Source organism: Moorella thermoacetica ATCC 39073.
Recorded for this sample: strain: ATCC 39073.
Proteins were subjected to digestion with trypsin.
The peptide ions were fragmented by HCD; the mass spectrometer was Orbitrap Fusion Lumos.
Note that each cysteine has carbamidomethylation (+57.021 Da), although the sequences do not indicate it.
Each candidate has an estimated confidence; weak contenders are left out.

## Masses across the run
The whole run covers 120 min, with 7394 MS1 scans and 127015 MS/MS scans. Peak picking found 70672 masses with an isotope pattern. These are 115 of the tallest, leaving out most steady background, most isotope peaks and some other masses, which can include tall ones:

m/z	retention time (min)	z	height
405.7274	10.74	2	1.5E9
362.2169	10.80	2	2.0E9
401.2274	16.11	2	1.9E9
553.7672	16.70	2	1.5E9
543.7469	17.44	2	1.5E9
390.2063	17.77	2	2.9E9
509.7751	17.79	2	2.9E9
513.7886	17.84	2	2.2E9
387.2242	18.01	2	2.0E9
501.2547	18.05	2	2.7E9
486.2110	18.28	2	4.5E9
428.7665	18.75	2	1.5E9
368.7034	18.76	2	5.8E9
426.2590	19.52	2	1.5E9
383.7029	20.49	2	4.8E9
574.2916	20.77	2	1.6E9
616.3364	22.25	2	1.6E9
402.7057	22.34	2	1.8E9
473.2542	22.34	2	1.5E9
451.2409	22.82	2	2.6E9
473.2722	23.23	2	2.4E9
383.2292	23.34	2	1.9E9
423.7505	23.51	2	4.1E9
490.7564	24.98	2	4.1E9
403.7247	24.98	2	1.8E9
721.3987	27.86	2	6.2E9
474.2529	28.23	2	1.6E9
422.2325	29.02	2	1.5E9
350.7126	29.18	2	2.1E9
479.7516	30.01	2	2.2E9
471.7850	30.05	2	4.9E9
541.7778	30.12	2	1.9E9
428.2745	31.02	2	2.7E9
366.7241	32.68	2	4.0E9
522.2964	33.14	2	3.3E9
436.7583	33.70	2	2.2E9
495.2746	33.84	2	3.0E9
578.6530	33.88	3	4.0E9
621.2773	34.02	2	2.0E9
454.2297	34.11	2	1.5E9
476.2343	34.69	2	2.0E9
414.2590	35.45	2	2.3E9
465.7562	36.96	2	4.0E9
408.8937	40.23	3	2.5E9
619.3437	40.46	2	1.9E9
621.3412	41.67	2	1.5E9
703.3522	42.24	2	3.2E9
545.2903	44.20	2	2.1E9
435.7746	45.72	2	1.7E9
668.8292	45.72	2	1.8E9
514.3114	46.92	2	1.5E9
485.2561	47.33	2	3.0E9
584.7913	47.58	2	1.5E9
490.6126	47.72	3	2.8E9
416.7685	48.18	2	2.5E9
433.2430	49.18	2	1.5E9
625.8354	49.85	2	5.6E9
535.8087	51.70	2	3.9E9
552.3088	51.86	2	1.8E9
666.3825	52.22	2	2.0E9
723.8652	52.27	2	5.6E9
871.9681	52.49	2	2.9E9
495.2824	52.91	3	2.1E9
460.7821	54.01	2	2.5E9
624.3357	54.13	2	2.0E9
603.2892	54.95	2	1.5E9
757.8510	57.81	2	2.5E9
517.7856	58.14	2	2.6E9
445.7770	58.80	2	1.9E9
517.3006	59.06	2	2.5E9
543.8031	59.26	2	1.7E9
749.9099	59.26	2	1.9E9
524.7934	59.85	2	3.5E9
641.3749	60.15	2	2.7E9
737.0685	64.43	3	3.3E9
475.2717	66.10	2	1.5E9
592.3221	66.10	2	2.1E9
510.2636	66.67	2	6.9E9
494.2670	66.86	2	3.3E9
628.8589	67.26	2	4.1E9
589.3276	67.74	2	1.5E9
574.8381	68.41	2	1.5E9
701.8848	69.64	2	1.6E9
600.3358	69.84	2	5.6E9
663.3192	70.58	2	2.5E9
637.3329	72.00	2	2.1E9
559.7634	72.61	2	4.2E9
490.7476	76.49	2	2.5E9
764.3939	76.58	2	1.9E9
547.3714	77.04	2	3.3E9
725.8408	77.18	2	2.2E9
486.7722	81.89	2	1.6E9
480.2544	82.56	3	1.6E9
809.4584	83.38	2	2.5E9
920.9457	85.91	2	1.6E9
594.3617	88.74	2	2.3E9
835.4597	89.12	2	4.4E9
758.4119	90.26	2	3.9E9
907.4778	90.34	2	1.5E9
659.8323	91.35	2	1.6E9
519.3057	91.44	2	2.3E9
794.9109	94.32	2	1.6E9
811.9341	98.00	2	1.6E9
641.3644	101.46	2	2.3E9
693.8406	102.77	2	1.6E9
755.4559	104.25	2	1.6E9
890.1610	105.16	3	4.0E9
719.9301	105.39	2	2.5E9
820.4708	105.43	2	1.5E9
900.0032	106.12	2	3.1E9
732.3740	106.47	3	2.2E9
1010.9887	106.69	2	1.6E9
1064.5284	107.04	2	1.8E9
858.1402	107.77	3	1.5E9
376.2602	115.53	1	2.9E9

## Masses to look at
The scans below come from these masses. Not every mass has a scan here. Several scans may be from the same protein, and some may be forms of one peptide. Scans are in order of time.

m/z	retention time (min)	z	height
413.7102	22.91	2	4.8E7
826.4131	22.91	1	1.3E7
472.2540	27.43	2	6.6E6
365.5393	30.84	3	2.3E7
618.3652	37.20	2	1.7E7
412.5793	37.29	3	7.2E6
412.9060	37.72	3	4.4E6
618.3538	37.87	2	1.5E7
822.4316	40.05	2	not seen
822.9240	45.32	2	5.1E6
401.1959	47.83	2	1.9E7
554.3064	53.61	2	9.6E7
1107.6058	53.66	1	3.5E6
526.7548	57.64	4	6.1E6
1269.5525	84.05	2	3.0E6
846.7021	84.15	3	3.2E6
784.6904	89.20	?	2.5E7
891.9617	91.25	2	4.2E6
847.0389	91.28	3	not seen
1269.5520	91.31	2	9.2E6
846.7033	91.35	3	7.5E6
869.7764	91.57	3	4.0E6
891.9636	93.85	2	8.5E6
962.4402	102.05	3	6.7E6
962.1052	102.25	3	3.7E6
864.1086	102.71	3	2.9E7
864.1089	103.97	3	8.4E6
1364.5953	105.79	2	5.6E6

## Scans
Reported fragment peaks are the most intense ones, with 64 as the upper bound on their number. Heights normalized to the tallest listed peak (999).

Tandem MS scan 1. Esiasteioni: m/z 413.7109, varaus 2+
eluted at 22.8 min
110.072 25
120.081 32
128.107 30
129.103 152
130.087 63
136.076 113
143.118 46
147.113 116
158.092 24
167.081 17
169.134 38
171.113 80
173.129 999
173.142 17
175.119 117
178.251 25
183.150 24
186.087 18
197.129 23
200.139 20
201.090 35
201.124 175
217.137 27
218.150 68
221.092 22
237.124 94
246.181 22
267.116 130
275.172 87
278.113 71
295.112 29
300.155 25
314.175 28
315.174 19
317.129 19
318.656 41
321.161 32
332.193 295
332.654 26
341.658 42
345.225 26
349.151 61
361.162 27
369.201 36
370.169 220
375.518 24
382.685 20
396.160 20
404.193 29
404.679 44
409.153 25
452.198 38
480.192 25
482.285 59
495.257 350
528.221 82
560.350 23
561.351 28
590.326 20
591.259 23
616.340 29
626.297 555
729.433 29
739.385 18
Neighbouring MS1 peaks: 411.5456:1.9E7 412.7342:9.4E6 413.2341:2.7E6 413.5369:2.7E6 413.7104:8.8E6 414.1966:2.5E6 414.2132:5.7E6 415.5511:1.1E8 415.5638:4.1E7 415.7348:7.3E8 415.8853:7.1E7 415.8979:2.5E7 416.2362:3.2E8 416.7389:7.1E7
Ion assignments: 147.113 [y_1] | 218.150 [y_2] | 275.172 [y_3] | 332.193 [y_4] | 495.257 [y_5] | 626.297 [y_6] | 739.385 [y_7] | 201.124 [b_2] | 129.103 [y_1-H2O] | 130.087 [y_1-NH3] | 200.139 [y_2-H2O] | 591.259 [b_6-H2O] | 173.129 [a_2] | 186.087 [internal GGA] | 221.092 [internal YG] | 267.116 [internal MY-CO] | 278.113 [internal YGG] | 295.112 [internal MY] | 349.151 [internal YGGA] | 409.153 [internal MYGG] | 136.076 [imm Y]
Peptide candidates:
1. SLMYGGAK	0.99
Source protein: Ornithine carbamoyltransferase (Moth_2286, Q2RG66)

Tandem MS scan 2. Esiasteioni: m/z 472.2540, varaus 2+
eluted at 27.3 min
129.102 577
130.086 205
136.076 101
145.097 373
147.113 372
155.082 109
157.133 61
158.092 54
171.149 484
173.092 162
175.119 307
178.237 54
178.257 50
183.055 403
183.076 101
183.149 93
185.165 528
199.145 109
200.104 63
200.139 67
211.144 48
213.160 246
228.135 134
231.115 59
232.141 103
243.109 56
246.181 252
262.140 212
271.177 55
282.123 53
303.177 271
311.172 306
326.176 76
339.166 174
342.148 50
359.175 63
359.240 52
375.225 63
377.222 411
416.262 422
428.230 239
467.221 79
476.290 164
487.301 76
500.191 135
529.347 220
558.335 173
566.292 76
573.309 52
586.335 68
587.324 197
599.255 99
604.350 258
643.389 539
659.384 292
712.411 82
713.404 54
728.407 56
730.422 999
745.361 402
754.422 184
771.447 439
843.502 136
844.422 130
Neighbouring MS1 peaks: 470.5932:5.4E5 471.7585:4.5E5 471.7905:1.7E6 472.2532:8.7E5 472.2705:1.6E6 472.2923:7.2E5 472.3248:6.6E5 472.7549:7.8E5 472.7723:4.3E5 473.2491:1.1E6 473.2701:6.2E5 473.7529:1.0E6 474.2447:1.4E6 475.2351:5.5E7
Ion assignments: 175.119 [y_1] | 359.240 [y_3] | 487.301 [y_4] | 643.389 [y_5] | 158.092 [y_1-NH3] | 271.177 [y_2-NH3] | 428.230 [y_8-NH3^2]
Peptide candidates:
1. AGDGRQALR	0.25
2. VMQPLAER	0.05
The fragments do not clearly separate these candidates.
Source protein: Bifunctional protein GlmU (rmlA, A0AAC9HGC5, Neomoorella thermoacetica), if the peptide is right
Further peaks fit a co-eluting peptide: TAQNLLAGR (2+), giving 173.092 [b_2] | 232.141 [y_2] | 303.177 [y_3] | 416.262 [y_4] | 529.347 [y_5] | 771.447 [y_7]

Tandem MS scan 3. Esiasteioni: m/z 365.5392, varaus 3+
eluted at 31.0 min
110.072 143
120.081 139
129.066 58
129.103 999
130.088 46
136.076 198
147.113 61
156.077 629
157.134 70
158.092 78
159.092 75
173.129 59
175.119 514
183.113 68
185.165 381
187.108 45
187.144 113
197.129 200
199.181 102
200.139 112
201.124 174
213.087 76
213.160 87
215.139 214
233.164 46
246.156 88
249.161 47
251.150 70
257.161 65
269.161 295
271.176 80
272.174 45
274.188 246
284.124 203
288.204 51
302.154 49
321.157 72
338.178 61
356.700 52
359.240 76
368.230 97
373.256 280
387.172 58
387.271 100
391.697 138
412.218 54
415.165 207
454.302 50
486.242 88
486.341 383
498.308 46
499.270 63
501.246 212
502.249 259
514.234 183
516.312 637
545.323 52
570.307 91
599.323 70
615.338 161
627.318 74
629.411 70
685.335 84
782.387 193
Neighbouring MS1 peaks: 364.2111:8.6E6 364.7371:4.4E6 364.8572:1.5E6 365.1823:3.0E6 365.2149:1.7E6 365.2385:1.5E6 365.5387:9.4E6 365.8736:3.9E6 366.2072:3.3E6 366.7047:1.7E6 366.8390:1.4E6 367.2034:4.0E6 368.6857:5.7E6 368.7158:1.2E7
Ion assignments: 156.077 [y_1] | 269.161 [y_2] | 368.230 [y_3] | 499.270 [y_4] | 570.307 [y_5] | 685.335 [y_6] | 782.387 [y_7] | 391.697 [y_7^2] | 251.150 [y_2-H2O] | 197.129 [b_4-NH3^2] | 157.134 [a_2] | 284.124 [internal PDA] | 302.154 [internal AMV] | 412.218 [internal AKPD] | 415.165 [internal PDAM] | 514.234 [internal PDAMV] | 627.318 [internal PDAMVL] | 110.072 [imm H]
Peptide candidates:
1. LAKPDAMVLH	0.99
Source protein: Ornithine carbamoyltransferase (Moth_2286, Q2RG66)

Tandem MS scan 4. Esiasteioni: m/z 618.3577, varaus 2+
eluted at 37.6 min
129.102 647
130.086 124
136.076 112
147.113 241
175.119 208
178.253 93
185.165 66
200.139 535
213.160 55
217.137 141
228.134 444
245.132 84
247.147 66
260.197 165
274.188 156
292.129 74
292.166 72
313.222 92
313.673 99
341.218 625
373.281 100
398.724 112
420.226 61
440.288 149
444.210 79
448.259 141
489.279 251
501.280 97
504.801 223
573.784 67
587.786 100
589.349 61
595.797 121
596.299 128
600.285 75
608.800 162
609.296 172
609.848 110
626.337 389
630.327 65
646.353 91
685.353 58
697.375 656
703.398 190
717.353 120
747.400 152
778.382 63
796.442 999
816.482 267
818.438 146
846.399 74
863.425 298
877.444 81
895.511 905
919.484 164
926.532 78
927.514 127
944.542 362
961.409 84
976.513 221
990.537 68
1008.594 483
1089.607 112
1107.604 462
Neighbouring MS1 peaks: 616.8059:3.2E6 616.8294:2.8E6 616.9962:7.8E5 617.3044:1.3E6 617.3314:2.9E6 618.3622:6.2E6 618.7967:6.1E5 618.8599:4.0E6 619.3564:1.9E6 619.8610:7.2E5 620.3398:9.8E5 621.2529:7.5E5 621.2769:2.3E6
Ion assignments: 147.113 [y_1] | 260.197 [y_2] | 373.281 [y_3] | 703.398 [y_6] | 816.482 [y_7] | 944.542 [y_8] | 1107.604 [y_9] | 292.166 [b_2] | 420.226 [b_3] | 863.425 [b_7] | 976.513 [b_8] | 129.102 [y_1-H2O] | 130.086 [y_1-NH3] | 926.532 [y_8-H2O] | 927.514 [y_8-NH3] | 630.327 [b_5-NH3] | 717.353 [b_6-NH3] | 846.399 [b_7-NH3] | 444.210 [internal INSE] | 136.076 [imm Y]
Peptide candidates:
1. KYQINSELLK	0.90
Source protein: Ornithine carbamoyltransferase (Moth_2286, Q2RG66)
Further peaks fit a co-eluting peptide: NLLVVAHGGSLR (2+), giving 175.119 [y_1] | 228.134 [b_2] | 341.218 [b_3] | 440.288 [b_4] | 489.279 [y_5] | 626.337 [y_6] | 697.375 [y_7] | 796.442 [y_8] | 895.511 [y_9] | 1008.594 [y_10]

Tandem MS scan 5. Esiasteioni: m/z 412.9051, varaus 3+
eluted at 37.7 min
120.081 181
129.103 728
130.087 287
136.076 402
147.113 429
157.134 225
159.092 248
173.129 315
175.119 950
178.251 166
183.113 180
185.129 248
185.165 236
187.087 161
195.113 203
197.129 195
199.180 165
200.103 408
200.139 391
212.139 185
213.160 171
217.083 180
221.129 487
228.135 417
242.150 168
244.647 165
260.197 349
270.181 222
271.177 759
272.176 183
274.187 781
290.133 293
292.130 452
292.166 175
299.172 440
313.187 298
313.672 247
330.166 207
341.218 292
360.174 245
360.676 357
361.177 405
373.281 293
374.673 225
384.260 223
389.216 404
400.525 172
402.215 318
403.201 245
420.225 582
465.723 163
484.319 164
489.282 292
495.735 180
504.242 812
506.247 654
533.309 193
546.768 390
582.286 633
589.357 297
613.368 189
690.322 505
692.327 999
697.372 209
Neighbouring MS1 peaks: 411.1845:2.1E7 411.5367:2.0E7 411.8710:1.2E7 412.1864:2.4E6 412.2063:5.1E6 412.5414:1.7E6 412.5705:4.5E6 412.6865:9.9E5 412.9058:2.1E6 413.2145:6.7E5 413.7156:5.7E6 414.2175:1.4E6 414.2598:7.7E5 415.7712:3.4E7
Ion assignments: 147.113 [y_1] | 260.197 [y_2] | 373.281 [y_3] | 589.357 [y_5] | 292.166 [b_2] | 420.225 [b_3] | 533.309 [b_4] | 129.103 [y_1-H2O] | 130.087 [y_1-NH3] | 484.319 [y_4-H2O] | 402.215 [b_3-H2O] | 403.201 [b_3-NH3] | 136.076 [imm Y]
Peptide candidates:
1. KYQINSELLK isolated at M+1	0.99
Source protein: Ornithine carbamoyltransferase (Moth_2286, Q2RG66)

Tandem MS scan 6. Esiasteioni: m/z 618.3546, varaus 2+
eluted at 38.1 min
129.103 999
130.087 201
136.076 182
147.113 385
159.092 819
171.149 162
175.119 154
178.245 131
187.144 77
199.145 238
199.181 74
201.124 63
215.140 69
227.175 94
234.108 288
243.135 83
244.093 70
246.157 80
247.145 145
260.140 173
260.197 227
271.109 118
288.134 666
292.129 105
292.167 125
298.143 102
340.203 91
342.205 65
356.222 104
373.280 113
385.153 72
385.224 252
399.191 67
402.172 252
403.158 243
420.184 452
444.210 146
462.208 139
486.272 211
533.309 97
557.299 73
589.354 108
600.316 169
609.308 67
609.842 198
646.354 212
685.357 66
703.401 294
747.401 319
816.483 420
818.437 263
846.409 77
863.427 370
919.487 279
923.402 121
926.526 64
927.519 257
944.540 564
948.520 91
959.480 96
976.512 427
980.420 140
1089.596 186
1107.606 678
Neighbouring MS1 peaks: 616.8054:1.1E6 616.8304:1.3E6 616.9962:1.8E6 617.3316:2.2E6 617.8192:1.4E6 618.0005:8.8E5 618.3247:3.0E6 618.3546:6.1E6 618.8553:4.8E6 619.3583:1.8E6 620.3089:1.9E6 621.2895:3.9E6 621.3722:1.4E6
Same precursor as scan 4. The peaks in common include that scan's b_8, y_1, y_2, y_3, y_6, y_7, y_8 and y_9.
Ion assignments: 147.113 [y_1] | 260.197 [y_2] | 373.280 [y_3] | 589.354 [y_5] | 703.401 [y_6] | 816.483 [y_7] | 944.540 [y_8] | 1107.606 [y_9] | 292.167 [b_2] | 533.309 [b_4] | 863.427 [b_7] | 976.512 [b_8] | 1089.596 [b_9] | 129.103 [y_1-H2O] | 130.087 [y_1-NH3] | 926.526 [y_8-H2O] | 927.519 [y_8-NH3] | 959.480 [b_8-NH3] | 948.520 [a_8] | 609.842 [parent-NH3^2] | 444.210 [internal INSE] | 136.076 [imm Y]
Peptide candidates:
1. KYQINSELLK	0.99
Source protein: Ornithine carbamoyltransferase (Moth_2286, Q2RG66)

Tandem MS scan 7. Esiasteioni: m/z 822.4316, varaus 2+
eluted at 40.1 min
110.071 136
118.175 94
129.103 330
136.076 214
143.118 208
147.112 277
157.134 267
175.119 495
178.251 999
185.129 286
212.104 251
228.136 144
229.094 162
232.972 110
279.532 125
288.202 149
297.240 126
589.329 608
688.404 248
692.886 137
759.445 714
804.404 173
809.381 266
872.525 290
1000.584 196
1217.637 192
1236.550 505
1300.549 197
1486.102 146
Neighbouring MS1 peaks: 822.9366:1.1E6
Ion assignments: 147.112 [y_1] | 589.329 [y_5] | 688.404 [y_6] | 759.445 [y_7] | 872.525 [y_8] | 1000.584 [y_9] | 1217.637 [y_11] | 185.129 [b_2] | 129.103 [y_1-H2O] | 157.134 [a_2] | 229.094 [internal GNG]
Peptide candidates:
1. IAAGNGCQIAVTNNIK	0.99
Source protein: Ornithine carbamoyltransferase (Moth_2286, Q2RG66)

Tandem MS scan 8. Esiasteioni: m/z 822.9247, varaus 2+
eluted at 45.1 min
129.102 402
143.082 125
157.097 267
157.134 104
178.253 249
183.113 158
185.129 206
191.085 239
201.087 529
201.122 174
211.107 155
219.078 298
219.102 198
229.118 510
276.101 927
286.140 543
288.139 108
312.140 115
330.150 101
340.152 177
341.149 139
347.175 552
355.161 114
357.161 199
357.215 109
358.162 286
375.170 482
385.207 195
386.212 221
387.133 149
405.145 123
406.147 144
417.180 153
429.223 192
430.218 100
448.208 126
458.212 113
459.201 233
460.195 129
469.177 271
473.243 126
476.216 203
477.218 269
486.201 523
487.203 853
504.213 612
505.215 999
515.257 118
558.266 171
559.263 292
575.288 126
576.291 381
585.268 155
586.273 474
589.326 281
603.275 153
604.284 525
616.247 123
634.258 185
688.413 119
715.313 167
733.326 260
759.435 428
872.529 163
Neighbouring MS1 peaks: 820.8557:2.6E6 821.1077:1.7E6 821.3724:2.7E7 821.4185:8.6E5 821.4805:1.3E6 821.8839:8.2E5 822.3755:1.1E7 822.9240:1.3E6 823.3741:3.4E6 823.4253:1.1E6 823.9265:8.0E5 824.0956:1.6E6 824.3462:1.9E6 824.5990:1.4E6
Compared with scan 7, this peptide measures about 0.99 Da heavier. Shared peaks include scan 7's b_2, y_5, y_7 and y_8.
Ion assignments: 589.326 [y_5] | 759.435 [y_7] | 872.529 [y_8] | 185.129 [b_2] | 129.102 [y_1-H2O] | 357.215 [y_3-NH3] | 157.134 [a_2]
Peptide candidates:
1. IAAGN(deam)GCQIAVTNNIK	0.70
Source protein: Ornithine carbamoyltransferase (Moth_2286, Q2RG66), if the peptide is right

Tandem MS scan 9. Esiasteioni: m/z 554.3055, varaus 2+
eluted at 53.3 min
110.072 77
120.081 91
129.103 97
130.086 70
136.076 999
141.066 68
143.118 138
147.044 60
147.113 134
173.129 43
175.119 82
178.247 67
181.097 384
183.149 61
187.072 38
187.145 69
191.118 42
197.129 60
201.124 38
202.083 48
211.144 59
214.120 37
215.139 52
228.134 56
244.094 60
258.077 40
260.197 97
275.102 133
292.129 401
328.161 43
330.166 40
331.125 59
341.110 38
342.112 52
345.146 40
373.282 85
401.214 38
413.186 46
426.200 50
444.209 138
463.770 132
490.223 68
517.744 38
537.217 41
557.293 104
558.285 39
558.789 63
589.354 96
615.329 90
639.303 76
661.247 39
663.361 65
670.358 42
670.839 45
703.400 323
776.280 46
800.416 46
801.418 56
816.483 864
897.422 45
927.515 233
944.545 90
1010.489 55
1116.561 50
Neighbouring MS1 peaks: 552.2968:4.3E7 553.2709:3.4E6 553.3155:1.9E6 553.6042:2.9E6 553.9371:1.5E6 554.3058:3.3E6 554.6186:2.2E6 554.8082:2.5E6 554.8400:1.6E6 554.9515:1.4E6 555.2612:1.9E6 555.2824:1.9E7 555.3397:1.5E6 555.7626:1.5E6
Compared with scan 6, the neutral mass is about 128.10 Da lighter. Recurring here: that scan's y_1, y_2, y_3, y_5, y_6, y_7 and y_8.
Ion assignments: 147.113 [y_1] | 260.197 [y_2] | 373.282 [y_3] | 589.354 [y_5] | 703.400 [y_6] | 816.483 [y_7] | 944.545 [y_8] | 292.129 [b_2] | 129.103 [y_1-H2O] | 130.086 [y_1-NH3] | 927.515 [y_8-NH3] | 463.770 [y_8-H2O^2] | 275.102 [b_2-NH3] | 202.083 [internal NS] | 228.134 [internal IN] | 330.166 [internal SEL] | 331.125 [internal NSE] | 444.209 [internal INSE] | 136.076 [imm Y]
Peptide candidates:
1. YQINSELLK	0.99
Source protein: Ornithine carbamoyltransferase (Moth_2286, Q2RG66)

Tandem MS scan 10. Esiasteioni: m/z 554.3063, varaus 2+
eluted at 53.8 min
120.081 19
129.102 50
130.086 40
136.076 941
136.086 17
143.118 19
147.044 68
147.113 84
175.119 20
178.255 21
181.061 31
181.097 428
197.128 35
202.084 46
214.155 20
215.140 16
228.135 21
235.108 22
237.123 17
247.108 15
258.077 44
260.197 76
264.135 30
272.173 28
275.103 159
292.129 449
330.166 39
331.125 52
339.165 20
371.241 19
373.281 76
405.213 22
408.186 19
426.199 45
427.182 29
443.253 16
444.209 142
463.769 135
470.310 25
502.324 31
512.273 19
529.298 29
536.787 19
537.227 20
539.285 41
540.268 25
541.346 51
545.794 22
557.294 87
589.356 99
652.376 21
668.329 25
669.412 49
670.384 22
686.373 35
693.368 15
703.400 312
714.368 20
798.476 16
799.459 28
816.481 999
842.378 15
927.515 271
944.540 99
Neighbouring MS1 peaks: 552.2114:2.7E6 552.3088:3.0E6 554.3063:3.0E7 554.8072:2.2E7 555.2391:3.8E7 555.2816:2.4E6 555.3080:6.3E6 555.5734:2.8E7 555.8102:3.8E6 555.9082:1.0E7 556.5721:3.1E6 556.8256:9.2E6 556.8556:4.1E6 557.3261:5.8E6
The same precursor as scan 9. The peaks in common include that scan's b_2, y_1, y_2, y_3, y_5, y_6, y_7 and y_8.
Ion assignments: 147.113 [y_1] | 260.197 [y_2] | 373.281 [y_3] | 502.324 [y_4] | 589.356 [y_5] | 703.400 [y_6] | 816.481 [y_7] | 944.540 [y_8] | 292.129 [b_2] | 405.213 [b_3] | 129.102 [y_1-H2O] | 130.086 [y_1-NH3] | 686.373 [y_6-NH3] | 798.476 [y_7-H2O] | 799.459 [y_7-NH3] | 927.515 [y_8-NH3] | 463.769 [y_8-H2O^2] | 275.103 [b_2-NH3] | 264.135 [a_2] | 545.794 [parent-NH3^2] | 202.084 [internal NS] | 228.135 [internal IN] | 330.166 [internal SEL] | 331.125 [internal NSE] | 443.253 [internal SELL] | 444.209 [internal INSE] | 136.076 [imm Y]
Peptide candidates:
1. YQINSELLK	0.99
Source protein: Ornithine carbamoyltransferase (Moth_2286, Q2RG66)

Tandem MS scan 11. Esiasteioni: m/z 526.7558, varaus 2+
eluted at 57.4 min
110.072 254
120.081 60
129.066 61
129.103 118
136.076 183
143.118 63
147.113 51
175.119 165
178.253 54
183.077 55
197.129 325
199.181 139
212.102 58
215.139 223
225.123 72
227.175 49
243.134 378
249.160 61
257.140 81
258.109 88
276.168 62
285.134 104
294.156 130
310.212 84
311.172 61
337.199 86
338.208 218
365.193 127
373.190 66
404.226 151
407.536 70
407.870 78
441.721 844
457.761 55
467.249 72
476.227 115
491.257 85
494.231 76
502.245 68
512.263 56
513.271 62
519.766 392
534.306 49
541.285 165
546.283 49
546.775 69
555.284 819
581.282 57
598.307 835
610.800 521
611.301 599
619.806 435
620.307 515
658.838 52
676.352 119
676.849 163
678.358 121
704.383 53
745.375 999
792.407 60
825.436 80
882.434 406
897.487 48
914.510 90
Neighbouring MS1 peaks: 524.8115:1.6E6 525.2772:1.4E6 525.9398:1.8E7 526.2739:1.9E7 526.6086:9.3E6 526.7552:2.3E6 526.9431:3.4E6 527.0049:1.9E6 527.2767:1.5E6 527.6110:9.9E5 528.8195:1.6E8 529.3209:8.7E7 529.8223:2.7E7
Ion assignments: no ion series assigned
Peptide candidates: unassigned

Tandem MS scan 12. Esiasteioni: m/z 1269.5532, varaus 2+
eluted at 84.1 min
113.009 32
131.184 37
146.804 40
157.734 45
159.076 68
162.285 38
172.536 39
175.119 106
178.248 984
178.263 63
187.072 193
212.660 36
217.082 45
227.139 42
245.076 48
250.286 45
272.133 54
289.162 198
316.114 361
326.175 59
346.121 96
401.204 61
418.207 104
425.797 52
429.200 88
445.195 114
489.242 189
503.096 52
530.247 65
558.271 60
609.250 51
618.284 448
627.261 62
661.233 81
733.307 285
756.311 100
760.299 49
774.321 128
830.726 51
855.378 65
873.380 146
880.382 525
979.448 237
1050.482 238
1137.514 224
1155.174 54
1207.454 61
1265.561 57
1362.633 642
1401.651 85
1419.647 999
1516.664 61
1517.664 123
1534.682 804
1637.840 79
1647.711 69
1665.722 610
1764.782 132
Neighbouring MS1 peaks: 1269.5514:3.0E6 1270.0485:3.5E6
Ion assignments: 175.119 [y_1] | 289.162 [y_2] | 418.207 [y_3] | 489.242 [y_4] | 618.284 [y_5] | 733.307 [y_6] | 880.382 [y_7] | 979.448 [y_8] | 1050.482 [y_9] | 1137.514 [y_10] | 1265.561 [y_11] | 1362.633 [y_12] | 1419.647 [y_13] | 1534.682 [y_14] | 1665.722 [y_15] | 1764.782 [y_16] | 187.072 [b_2] | 316.114 [b_3] | 429.200 [b_4] | 530.247 [b_5] | 774.321 [b_7] | 873.380 [b_8] | 272.133 [y_2-NH3] | 1401.651 [y_13-H2O] | 1516.664 [y_14-H2O] | 1517.664 [y_14-NH3] | 1647.711 [y_15-H2O] | 627.261 [b_6-H2O] | 756.311 [b_7-H2O] | 855.378 [b_8-H2O] | 159.076 [a_2] | 401.204 [a_4] | 217.082 [internal TD] | 245.076 [internal DE] | 445.195 [internal TDEV]
Peptide candidates:
1. GEEITDEVMDGPQSAVFDEAENR	0.99
Source protein: Ornithine carbamoyltransferase (Moth_2286, Q2RG66)

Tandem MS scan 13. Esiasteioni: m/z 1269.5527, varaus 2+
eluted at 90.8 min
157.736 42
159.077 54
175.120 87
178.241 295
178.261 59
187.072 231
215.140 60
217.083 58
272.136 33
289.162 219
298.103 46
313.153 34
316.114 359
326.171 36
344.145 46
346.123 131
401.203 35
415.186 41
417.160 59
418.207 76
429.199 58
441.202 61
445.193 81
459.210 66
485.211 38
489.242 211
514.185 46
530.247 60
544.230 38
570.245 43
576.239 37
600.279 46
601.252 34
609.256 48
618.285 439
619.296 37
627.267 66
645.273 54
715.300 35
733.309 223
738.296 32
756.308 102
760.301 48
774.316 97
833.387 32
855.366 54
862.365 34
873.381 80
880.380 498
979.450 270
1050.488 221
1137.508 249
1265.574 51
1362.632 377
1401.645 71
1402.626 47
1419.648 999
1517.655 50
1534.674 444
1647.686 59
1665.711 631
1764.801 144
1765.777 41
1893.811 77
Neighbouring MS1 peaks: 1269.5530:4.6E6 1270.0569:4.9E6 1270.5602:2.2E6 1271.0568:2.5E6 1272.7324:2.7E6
The same precursor as scan 12, but 7 min later. The peaks in common include scan 12's y_9, y_10, y_11, y_12, y_13, y_14, y_15 and y_16.
Ion assignments: 175.120 [y_1] | 289.162 [y_2] | 418.207 [y_3] | 489.242 [y_4] | 618.285 [y_5] | 733.309 [y_6] | 880.380 [y_7] | 979.450 [y_8] | 1050.488 [y_9] | 1137.508 [y_10] | 1265.574 [y_11] | 1362.632 [y_12] | 1419.648 [y_13] | 1534.674 [y_14] | 1665.711 [y_15] | 1764.801 [y_16] | 1893.811 [y_17] | 187.072 [b_2] | 316.114 [b_3] | 429.199 [b_4] | 530.247 [b_5] | 645.273 [b_6] | 774.316 [b_7] | 873.381 [b_8] | 272.136 [y_2-NH3] | 600.279 [y_5-H2O] | 601.252 [y_5-NH3] | 715.300 [y_6-H2O] | 862.365 [y_7-H2O] | 1401.645 [y_13-H2O] | 1402.626 [y_13-NH3] | 1517.655 [y_14-NH3] | 298.103 [b_3-H2O] | 627.267 [b_6-H2O] | 756.308 [b_7-H2O] | 855.366 [b_8-H2O] | 159.077 [a_2] | 401.203 [a_4] | 215.140 [internal IT] | 217.083 [internal TD] | 313.153 [internal PQS] | 344.145 [internal DEV] | 346.123 [internal TDE] | 445.193 [internal TDEV] | 459.210 [internal EITD]
Peptide candidates:
1. GEEITDEVMDGPQSAVFDEAENR	0.99
Source protein: Ornithine carbamoyltransferase (Moth_2286, Q2RG66)

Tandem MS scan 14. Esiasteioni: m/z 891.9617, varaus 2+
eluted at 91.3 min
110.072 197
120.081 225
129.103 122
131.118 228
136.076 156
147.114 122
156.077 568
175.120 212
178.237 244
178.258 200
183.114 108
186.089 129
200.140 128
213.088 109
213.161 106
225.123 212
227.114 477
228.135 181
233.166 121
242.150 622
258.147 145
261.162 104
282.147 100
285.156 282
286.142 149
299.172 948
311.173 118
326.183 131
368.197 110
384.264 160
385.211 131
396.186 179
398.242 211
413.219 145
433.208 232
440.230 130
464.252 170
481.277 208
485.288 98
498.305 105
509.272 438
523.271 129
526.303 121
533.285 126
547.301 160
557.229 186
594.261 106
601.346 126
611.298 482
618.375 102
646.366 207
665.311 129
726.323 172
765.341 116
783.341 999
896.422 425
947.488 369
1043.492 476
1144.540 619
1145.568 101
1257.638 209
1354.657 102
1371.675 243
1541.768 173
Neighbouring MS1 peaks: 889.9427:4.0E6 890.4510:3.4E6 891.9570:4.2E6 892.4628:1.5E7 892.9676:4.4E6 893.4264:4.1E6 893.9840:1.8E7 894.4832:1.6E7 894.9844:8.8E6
Ion assignments: 156.077 [y_1] | 227.114 [y_2] | 326.183 [y_3] | 440.230 [y_4] | 611.298 [y_6] | 726.323 [y_7] | 783.341 [y_8] | 896.422 [y_9] | 1043.492 [y_10] | 1144.540 [y_11] | 1257.638 [y_12] | 1371.675 [y_13] | 1541.768 [y_15] | 242.150 [b_2] | 299.172 [b_3] | 526.303 [b_5] | 594.261 [y_6-NH3] | 1354.657 [y_13-NH3] | 225.123 [b_2-NH3] | 282.147 [b_3-NH3] | 509.272 [b_5-NH3] | 498.305 [a_5] | 186.089 [internal QG] | 200.140 [internal LN-CO] | 228.135 [internal LN] | 233.166 [internal FI-CO] | 261.162 [internal FI] | 285.156 [internal GLN] | 286.142 [internal IGD] | 398.242 [internal GLNL] | 433.208 [internal FIGD] | 110.072 [imm H] | 120.081 [imm F]
Peptide candidates:
1. LQGLNLTFIGDGNNVAH	0.99
Source protein: Ornithine carbamoyltransferase (Moth_2286, Q2RG66)

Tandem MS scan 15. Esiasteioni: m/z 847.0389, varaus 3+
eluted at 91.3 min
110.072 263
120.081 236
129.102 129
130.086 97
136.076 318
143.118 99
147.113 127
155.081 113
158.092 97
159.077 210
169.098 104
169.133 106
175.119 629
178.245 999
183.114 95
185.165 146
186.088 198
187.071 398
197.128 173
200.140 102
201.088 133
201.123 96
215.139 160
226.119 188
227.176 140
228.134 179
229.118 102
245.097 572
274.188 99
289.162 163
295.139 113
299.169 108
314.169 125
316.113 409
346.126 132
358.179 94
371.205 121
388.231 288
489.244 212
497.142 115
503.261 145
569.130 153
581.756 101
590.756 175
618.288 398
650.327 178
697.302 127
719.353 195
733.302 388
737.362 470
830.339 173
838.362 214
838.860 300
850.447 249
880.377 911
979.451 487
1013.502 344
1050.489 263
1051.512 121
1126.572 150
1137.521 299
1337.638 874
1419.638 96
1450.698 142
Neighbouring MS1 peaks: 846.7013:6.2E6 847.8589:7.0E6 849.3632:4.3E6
Ion assignments: 175.119 [y_1] | 289.162 [y_2] | 489.244 [y_4] | 618.288 [y_5] | 733.302 [y_6] | 880.377 [y_7] | 979.451 [y_8] | 1050.489 [y_9] | 1137.521 [y_10] | 1419.638 [y_13] | 187.071 [b_2] | 316.113 [b_3] | 158.092 [y_1-NH3] | 159.077 [a_2] | 346.126 [internal TDE] | 120.081 [imm F]
Peptide candidates:
1. GEEITDEVMDGPQSAVFDEAENR isolated at M+1	0.99
Source protein: Ornithine carbamoyltransferase (Moth_2286, Q2RG66)

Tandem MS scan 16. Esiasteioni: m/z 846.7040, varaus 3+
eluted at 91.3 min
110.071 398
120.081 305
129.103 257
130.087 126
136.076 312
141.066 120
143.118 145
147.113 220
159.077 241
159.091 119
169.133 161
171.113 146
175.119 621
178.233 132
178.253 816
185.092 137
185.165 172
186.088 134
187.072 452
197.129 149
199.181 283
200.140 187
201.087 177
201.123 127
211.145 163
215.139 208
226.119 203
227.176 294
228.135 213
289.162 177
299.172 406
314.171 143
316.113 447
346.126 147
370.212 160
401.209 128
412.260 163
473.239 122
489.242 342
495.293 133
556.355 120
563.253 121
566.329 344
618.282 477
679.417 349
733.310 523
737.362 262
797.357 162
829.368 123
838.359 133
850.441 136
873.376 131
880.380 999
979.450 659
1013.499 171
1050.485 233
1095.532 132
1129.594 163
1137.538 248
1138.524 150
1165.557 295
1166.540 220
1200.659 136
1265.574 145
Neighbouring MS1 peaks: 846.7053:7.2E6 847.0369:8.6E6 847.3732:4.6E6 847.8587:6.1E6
The same neutral mass as scan 13, in a different charge state and at about the same time. Shared peaks include that scan's y_2, y_4, y_5, y_6, y_7, y_8, y_9 and y_11.
Ion assignments: 175.119 [y_1] | 289.162 [y_2] | 489.242 [y_4] | 618.282 [y_5] | 733.310 [y_6] | 880.380 [y_7] | 979.450 [y_8] | 1050.485 [y_9] | 1265.574 [y_11] | 187.072 [b_2] | 316.113 [b_3] | 873.376 [b_8] | 159.077 [a_2] | 346.126 [internal TDE] | 120.081 [imm F]
Peptide candidates:
1. GEEITDEVMDGPQSAVFDEAENR	0.99
Source protein: Ornithine carbamoyltransferase (Moth_2286, Q2RG66)

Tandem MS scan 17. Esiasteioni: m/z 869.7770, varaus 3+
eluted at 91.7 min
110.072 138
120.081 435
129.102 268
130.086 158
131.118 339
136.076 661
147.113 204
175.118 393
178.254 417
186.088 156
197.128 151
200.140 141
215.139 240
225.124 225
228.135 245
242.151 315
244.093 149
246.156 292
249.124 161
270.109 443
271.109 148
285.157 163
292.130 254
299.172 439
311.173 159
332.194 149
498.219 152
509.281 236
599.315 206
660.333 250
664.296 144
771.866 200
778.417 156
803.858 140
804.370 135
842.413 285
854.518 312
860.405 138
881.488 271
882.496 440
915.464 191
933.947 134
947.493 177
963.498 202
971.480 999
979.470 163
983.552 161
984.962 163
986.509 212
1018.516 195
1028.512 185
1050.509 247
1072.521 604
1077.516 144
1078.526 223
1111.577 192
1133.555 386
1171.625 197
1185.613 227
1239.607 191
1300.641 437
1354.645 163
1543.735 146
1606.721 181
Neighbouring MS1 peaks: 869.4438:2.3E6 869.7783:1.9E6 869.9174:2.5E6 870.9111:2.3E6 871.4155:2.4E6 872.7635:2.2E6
Ion assignments: 147.113 [y_1] | 332.194 [y_4] | 842.413 [y_8] | 979.470 [y_9] | 1050.509 [y_10] | 1606.721 [y_16] | 860.405 [y_17^2] | 933.947 [y_18^2] | 242.151 [b_2] | 299.172 [b_3] | 129.102 [y_1-H2O] | 130.086 [y_1-NH3] | 200.140 [y_2-H2O] | 778.417 [y_8-CH4SO] | 986.509 [y_10-CH4SO] | 225.124 [b_2-NH3] | 983.552 [b_9-NH3] | 186.088 [internal GGA] | 285.157 [internal GLN] | 110.072 [imm H] | 120.081 [imm F] | 136.076 [imm Y]
Peptide candidates:
1. LQGLNLTFIGDGNNVAHSLM(ox)YGGAK isolated at M+1	0.90
Source protein: Ornithine carbamoyltransferase (Moth_2286, Q2RG66)

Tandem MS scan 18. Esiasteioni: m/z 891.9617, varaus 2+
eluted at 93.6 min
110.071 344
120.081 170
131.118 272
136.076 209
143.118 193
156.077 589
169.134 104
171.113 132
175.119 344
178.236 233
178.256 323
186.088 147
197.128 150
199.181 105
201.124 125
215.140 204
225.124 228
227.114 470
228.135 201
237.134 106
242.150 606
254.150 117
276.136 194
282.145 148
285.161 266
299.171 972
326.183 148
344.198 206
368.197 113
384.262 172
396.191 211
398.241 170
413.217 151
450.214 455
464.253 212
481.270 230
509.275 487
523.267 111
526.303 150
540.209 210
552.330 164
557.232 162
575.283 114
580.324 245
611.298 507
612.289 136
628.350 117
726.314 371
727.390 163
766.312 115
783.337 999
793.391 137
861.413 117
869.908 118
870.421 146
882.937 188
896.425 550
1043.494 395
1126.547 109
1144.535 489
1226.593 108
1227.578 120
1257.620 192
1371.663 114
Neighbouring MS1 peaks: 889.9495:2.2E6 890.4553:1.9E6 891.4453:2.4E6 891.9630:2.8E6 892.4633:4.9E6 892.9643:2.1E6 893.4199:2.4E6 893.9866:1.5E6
Same precursor as scan 14, but 2 min later. Recurring here: that scan's y_6, y_7, y_8, y_9, y_10, y_11, y_12 and y_13.
Ion assignments: 156.077 [y_1] | 227.114 [y_2] | 326.183 [y_3] | 611.298 [y_6] | 726.314 [y_7] | 783.337 [y_8] | 896.425 [y_9] | 1043.494 [y_10] | 1144.535 [y_11] | 1257.620 [y_12] | 1371.663 [y_13] | 242.150 [b_2] | 299.171 [b_3] | 526.303 [b_5] | 766.312 [y_8-NH3] | 225.124 [b_2-NH3] | 282.145 [b_3-NH3] | 509.275 [b_5-NH3] | 143.118 [internal GL-CO] | 171.113 [internal GL] | 186.088 [internal QG] | 197.128 [internal LT-H2O] | 215.140 [internal LT] | 228.135 [internal LN] | 398.241 [internal GLNL] | 413.217 [internal QGLN] | 110.071 [imm H] | 120.081 [imm F]
Peptide candidates:
1. LQGLNLTFIGDGNNVAH	0.99
Source protein: Ornithine carbamoyltransferase (Moth_2286, Q2RG66)

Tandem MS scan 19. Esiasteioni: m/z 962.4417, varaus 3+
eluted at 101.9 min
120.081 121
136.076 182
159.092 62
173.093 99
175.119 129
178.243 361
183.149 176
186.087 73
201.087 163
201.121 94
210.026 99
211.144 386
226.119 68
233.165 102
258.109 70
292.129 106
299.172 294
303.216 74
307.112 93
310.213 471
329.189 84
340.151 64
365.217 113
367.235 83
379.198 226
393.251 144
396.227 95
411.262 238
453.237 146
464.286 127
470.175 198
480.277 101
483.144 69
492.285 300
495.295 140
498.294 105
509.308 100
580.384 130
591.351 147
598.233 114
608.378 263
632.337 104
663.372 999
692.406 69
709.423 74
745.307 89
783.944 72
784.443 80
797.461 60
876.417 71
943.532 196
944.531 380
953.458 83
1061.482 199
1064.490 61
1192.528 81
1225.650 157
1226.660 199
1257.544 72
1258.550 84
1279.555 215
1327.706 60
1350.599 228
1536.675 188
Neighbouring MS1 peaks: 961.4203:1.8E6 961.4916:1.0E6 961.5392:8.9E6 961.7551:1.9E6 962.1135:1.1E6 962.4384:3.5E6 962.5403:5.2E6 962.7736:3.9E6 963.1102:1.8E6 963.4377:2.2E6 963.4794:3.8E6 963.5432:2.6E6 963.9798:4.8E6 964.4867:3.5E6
Ion assignments: 175.119 [y_1] | 303.216 [y_2] | 632.337 [y_5] | 876.417 [y_7] | 1061.482 [y_9] | 1192.528 [y_10] | 1279.555 [y_11] | 1350.599 [y_12] | 1536.675 [y_13] | 1064.490 [y_18^2] | 201.087 [b_2] | 173.093 [a_2] | 136.076 [imm Y] | 159.092 [imm W]
Peptide candidates:
1. EAAEGADILYTDVWASMGQEDEAEKR isolated at M+1	0.90
Source protein: Ornithine carbamoyltransferase (Moth_2286, Q2RG66)

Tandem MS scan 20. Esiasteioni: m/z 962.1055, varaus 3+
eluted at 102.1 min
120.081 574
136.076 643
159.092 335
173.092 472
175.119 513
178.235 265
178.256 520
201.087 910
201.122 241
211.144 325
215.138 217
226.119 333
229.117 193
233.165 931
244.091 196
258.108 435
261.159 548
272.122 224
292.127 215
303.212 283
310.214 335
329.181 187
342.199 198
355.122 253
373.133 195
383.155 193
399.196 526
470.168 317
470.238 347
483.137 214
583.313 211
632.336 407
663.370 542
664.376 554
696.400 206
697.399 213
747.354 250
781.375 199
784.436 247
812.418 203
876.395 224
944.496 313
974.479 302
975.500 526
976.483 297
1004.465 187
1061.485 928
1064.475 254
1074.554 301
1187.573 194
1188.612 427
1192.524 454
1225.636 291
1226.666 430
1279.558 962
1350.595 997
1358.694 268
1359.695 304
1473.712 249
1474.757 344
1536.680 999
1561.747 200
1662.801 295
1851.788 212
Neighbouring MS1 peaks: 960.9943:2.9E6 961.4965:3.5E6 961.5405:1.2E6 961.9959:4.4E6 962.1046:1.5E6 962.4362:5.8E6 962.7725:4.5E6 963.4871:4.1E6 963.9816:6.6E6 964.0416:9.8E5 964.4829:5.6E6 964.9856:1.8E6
Ion assignments: 175.119 [y_1] | 303.212 [y_2] | 632.336 [y_5] | 747.354 [y_6] | 876.395 [y_7] | 1004.465 [y_8] | 1061.485 [y_9] | 1192.524 [y_10] | 1279.558 [y_11] | 1350.595 [y_12] | 1536.680 [y_13] | 1851.788 [y_16] | 1064.475 [y_18^2] | 201.087 [b_2] | 272.122 [b_3] | 383.155 [b_4-H2O] | 173.092 [a_2] | 244.091 [internal GAD] | 258.108 [internal AEG] | 329.181 [internal AEK] | 342.199 [internal DIL] | 355.122 [internal QED-H2O] | 373.133 [internal QED] | 136.076 [imm Y] | 159.092 [imm W]
Peptide candidates:
1. EAAEGADILYTDVWASMGQEDEAEKR	0.99
Source protein: Ornithine carbamoyltransferase (Moth_2286, Q2RG66)

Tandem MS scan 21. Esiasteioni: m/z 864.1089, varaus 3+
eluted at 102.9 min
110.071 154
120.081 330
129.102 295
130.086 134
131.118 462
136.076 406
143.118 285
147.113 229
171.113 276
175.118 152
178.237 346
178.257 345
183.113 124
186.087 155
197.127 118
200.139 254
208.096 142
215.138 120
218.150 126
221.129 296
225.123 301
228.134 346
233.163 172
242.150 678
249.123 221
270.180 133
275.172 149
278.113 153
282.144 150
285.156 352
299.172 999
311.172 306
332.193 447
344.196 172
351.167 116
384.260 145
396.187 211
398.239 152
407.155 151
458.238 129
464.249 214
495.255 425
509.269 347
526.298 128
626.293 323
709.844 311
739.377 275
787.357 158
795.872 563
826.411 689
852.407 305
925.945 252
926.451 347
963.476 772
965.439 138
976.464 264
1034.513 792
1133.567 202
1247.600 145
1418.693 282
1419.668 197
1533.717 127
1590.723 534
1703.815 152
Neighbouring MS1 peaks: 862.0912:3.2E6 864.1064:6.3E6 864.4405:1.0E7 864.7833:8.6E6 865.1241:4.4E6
Against scan 14, this peptide measures about 807.40 Da heavier. Recurring here: that scan's b_2, b_3 and b_5. Moved by the same mass: scan 14's y_1 to 963.476 (y_9 here), y_2 to 1034.513 (y_10 here), y_3 to 1133.567 (y_11 here), y_4 to 1247.600 (y_12 here), y_6 to 1418.693 (y_14 here).
Ion assignments: 147.113 [y_1] | 218.150 [y_2] | 275.172 [y_3] | 332.193 [y_4] | 495.255 [y_5] | 626.293 [y_6] | 739.377 [y_7] | 826.411 [y_8] | 963.476 [y_9] | 1034.513 [y_10] | 1133.567 [y_11] | 1247.600 [y_12] | 1418.693 [y_14] | 709.844 [y_14^2] | 1533.717 [y_15] | 1590.723 [y_16] | 795.872 [y_16^2] | 1703.815 [y_17] | 852.407 [y_17^2] | 925.945 [y_18^2] | 976.464 [y_19^2] | 242.150 [b_2] | 299.172 [b_3] | 526.298 [b_5] | 129.102 [y_1-H2O] | 130.086 [y_1-NH3] | 200.139 [y_2-H2O] | 787.357 [y_16-NH3^2] | 225.123 [b_2-NH3] | 282.144 [b_3-NH3] | 509.269 [b_5-NH3] | 143.118 [internal GL-CO] | 171.113 [internal GL] | 186.087 [internal QG] | 197.127 [internal LT-H2O] | 215.138 [internal LT] | 221.129 [internal TF-CO] | 228.134 [internal LN] | 249.123 [internal TF] | 278.113 [internal YGG] | 285.156 [internal GLN] | 398.239 [internal GLNL] | 110.071 [imm H] | 120.081 [imm F] | 136.076 [imm Y] | 926.451 [y_18^2 M+1]
Peptide candidates:
1. LQGLNLTFIGDGNNVAHSLMYGGAK	0.99
Source protein: Ornithine carbamoyltransferase (Moth_2286, Q2RG66)

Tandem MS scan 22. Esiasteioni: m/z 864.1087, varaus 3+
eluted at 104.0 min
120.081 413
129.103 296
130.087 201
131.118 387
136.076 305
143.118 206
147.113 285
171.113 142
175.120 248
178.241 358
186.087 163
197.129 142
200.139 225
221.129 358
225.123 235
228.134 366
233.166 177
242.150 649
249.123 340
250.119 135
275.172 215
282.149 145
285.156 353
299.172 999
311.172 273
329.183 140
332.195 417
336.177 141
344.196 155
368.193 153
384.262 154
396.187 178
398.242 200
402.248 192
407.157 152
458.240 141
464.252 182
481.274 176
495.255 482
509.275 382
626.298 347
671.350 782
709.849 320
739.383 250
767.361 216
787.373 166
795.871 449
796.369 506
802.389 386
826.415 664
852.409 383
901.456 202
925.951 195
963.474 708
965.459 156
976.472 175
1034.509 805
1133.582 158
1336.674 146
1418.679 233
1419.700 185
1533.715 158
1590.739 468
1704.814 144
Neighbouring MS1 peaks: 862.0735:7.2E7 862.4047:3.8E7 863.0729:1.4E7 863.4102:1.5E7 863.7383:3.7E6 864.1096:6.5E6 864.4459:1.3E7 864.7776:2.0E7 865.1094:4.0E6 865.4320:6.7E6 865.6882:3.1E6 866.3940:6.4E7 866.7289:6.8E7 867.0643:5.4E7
The same precursor as scan 21. The peaks in common include that scan's y_14, y_14^2, y_15, y_16, y_16^2, y_17^2, y_18^2 and y_19^2.
Ion assignments: 147.113 [y_1] | 275.172 [y_3] | 332.195 [y_4] | 495.255 [y_5] | 626.298 [y_6] | 739.383 [y_7] | 826.415 [y_8] | 963.474 [y_9] | 1034.509 [y_10] | 1133.582 [y_11] | 1418.679 [y_14] | 709.849 [y_14^2] | 1533.715 [y_15] | 767.361 [y_15^2] | 1590.739 [y_16] | 795.871 [y_16^2] | 852.409 [y_17^2] | 925.951 [y_18^2] | 976.472 [y_19^2] | 242.150 [b_2] | 299.172 [b_3] | 129.103 [y_1-H2O] | 130.087 [y_1-NH3] | 200.139 [y_2-H2O] | 225.123 [b_2-NH3] | 282.149 [b_3-NH3] | 509.275 [b_5-NH3] | 143.118 [internal GL-CO] | 171.113 [internal GL] | 186.087 [internal QG] | 221.129 [internal TF-CO] | 228.134 [internal LN] | 249.123 [internal TF] | 285.156 [internal GLN] | 311.172 [internal NLT-H2O] | 329.183 [internal NLT] | 398.242 [internal GLNL] | 120.081 [imm F] | 136.076 [imm Y] | 796.369 [y_16^2 M+1]
Peptide candidates:
1. LQGLNLTFIGDGNNVAHSLMYGGAK	0.99
Source protein: Ornithine carbamoyltransferase (Moth_2286, Q2RG66)

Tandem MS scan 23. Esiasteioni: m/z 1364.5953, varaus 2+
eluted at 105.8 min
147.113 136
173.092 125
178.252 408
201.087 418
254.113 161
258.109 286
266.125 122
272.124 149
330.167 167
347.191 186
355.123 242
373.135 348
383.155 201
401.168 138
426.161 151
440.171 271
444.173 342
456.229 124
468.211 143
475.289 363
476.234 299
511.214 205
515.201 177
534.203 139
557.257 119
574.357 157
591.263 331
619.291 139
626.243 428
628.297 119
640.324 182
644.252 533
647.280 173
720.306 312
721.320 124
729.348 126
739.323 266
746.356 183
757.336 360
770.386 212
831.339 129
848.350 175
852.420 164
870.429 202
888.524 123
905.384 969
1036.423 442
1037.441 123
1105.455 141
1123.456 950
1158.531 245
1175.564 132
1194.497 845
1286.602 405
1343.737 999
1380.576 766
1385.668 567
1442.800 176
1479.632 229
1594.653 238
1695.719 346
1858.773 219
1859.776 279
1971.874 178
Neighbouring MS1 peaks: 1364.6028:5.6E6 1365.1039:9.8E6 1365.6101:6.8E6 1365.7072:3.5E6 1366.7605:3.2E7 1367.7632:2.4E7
Relative to scan 20, this peptide measures about 156.12 Da lighter. Shared peaks include scan 20's b_2 and b_3. Moved by the same mass: scan 20's y_9 to 905.384 (y_8 here), y_10 to 1036.423 (y_9 here), y_11 to 1123.456 (y_10 here), y_12 to 1194.497 (y_11 here), y_13 to 1380.576 (y_12 here).
Ion assignments: 147.113 [y_1] | 347.191 [y_3] | 476.234 [y_4] | 591.263 [y_5] | 720.306 [y_6] | 905.384 [y_8] | 1036.423 [y_9] | 1123.456 [y_10] | 1194.497 [y_11] | 1380.576 [y_12] | 1479.632 [y_13] | 1594.653 [y_14] | 1695.719 [y_15] | 1858.773 [y_16] | 1971.874 [y_17] | 201.087 [b_2] | 272.124 [b_3] | 401.168 [b_4] | 644.252 [b_7] | 757.336 [b_8] | 870.429 [b_9] | 330.167 [y_3-NH3] | 831.339 [y_7-NH3] | 1105.455 [y_10-H2O] | 254.113 [b_3-H2O] | 383.155 [b_4-H2O] | 511.214 [b_6-H2O] | 626.243 [b_7-H2O] | 739.323 [b_8-H2O] | 852.420 [b_9-H2O] | 173.092 [a_2] | 258.109 [internal QE] | 355.123 [internal QED-H2O] | 373.135 [internal QED] | 1859.776 [y_16 M+1]
Peptide candidates:
1. EAAEGADILYTDVWASMGQEDEAEK	0.99
Source protein: Ornithine carbamoyltransferase (Moth_2286, Q2RG66)

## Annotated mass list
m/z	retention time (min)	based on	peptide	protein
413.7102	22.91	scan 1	SLMYGGAK	Ornithine carbamoyltransferase (Q2RG66)
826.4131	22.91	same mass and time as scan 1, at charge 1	SLMYGGAK	Ornithine carbamoyltransferase (Q2RG66)
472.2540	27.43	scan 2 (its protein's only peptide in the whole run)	AGDGRQALR (only a guess)	rmlA, if the peptide is right (rests on one peptide)
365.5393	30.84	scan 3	LAKPDAMVLH	Ornithine carbamoyltransferase (Q2RG66)
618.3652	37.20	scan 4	KYQINSELLK	Ornithine carbamoyltransferase (Q2RG66)
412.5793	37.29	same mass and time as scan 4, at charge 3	KYQINSELLK	Ornithine carbamoyltransferase (Q2RG66)
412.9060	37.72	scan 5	KYQINSELLK isolated at M+1	Ornithine carbamoyltransferase (Q2RG66)
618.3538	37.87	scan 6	KYQINSELLK	Ornithine carbamoyltransferase (Q2RG66)
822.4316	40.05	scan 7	IAAGNGCQIAVTNNIK	Ornithine carbamoyltransferase (Q2RG66)
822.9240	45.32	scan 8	IAAGN(deam)GCQIAVTNNIK (uncertain)	Ornithine carbamoyltransferase (Q2RG66), if the peptide is right
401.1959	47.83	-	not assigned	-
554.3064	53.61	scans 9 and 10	YQINSELLK	Ornithine carbamoyltransferase (Q2RG66)
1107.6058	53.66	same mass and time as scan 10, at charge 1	YQINSELLK	Ornithine carbamoyltransferase (Q2RG66)
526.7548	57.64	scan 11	not assigned	-
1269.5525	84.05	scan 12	GEEITDEVMDGPQSAVFDEAENR	Ornithine carbamoyltransferase (Q2RG66)
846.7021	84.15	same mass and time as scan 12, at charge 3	GEEITDEVMDGPQSAVFDEAENR	Ornithine carbamoyltransferase (Q2RG66)
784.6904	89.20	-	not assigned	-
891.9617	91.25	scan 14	LQGLNLTFIGDGNNVAH	Ornithine carbamoyltransferase (Q2RG66)
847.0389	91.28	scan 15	GEEITDEVMDGPQSAVFDEAENR isolated at M+1	Ornithine carbamoyltransferase (Q2RG66)
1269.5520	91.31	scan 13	GEEITDEVMDGPQSAVFDEAENR	Ornithine carbamoyltransferase (Q2RG66)
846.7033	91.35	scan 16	GEEITDEVMDGPQSAVFDEAENR	Ornithine carbamoyltransferase (Q2RG66)
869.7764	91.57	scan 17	LQGLNLTFIGDGNNVAHSLM(ox)YGGAK isolated at M+1	Ornithine carbamoyltransferase (Q2RG66)
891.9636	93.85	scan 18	LQGLNLTFIGDGNNVAH	Ornithine carbamoyltransferase (Q2RG66)
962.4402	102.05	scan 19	EAAEGADILYTDVWASMGQEDEAEKR isolated at M+1	Ornithine carbamoyltransferase (Q2RG66)
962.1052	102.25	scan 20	EAAEGADILYTDVWASMGQEDEAEKR	Ornithine carbamoyltransferase (Q2RG66)
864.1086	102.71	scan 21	LQGLNLTFIGDGNNVAHSLMYGGAK	Ornithine carbamoyltransferase (Q2RG66)
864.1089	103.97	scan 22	LQGLNLTFIGDGNNVAHSLMYGGAK	Ornithine carbamoyltransferase (Q2RG66)
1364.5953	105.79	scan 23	EAAEGADILYTDVWASMGQEDEAEK	Ornithine carbamoyltransferase (Q2RG66)

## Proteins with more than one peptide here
- Scans 1, 3, 4, 5, 6, 7, 9, 10, 12, 13, 14, 15, 16, 17, 18, 19, 20, 21, 22 and 23: 10 peptides of Ornithine carbamoyltransferase (Moth_2286, Q2RG66). These scans cover residues 156-180, 206-247, 253-272 and 279-301 of its 314 residues. Scan 8 may belong here too.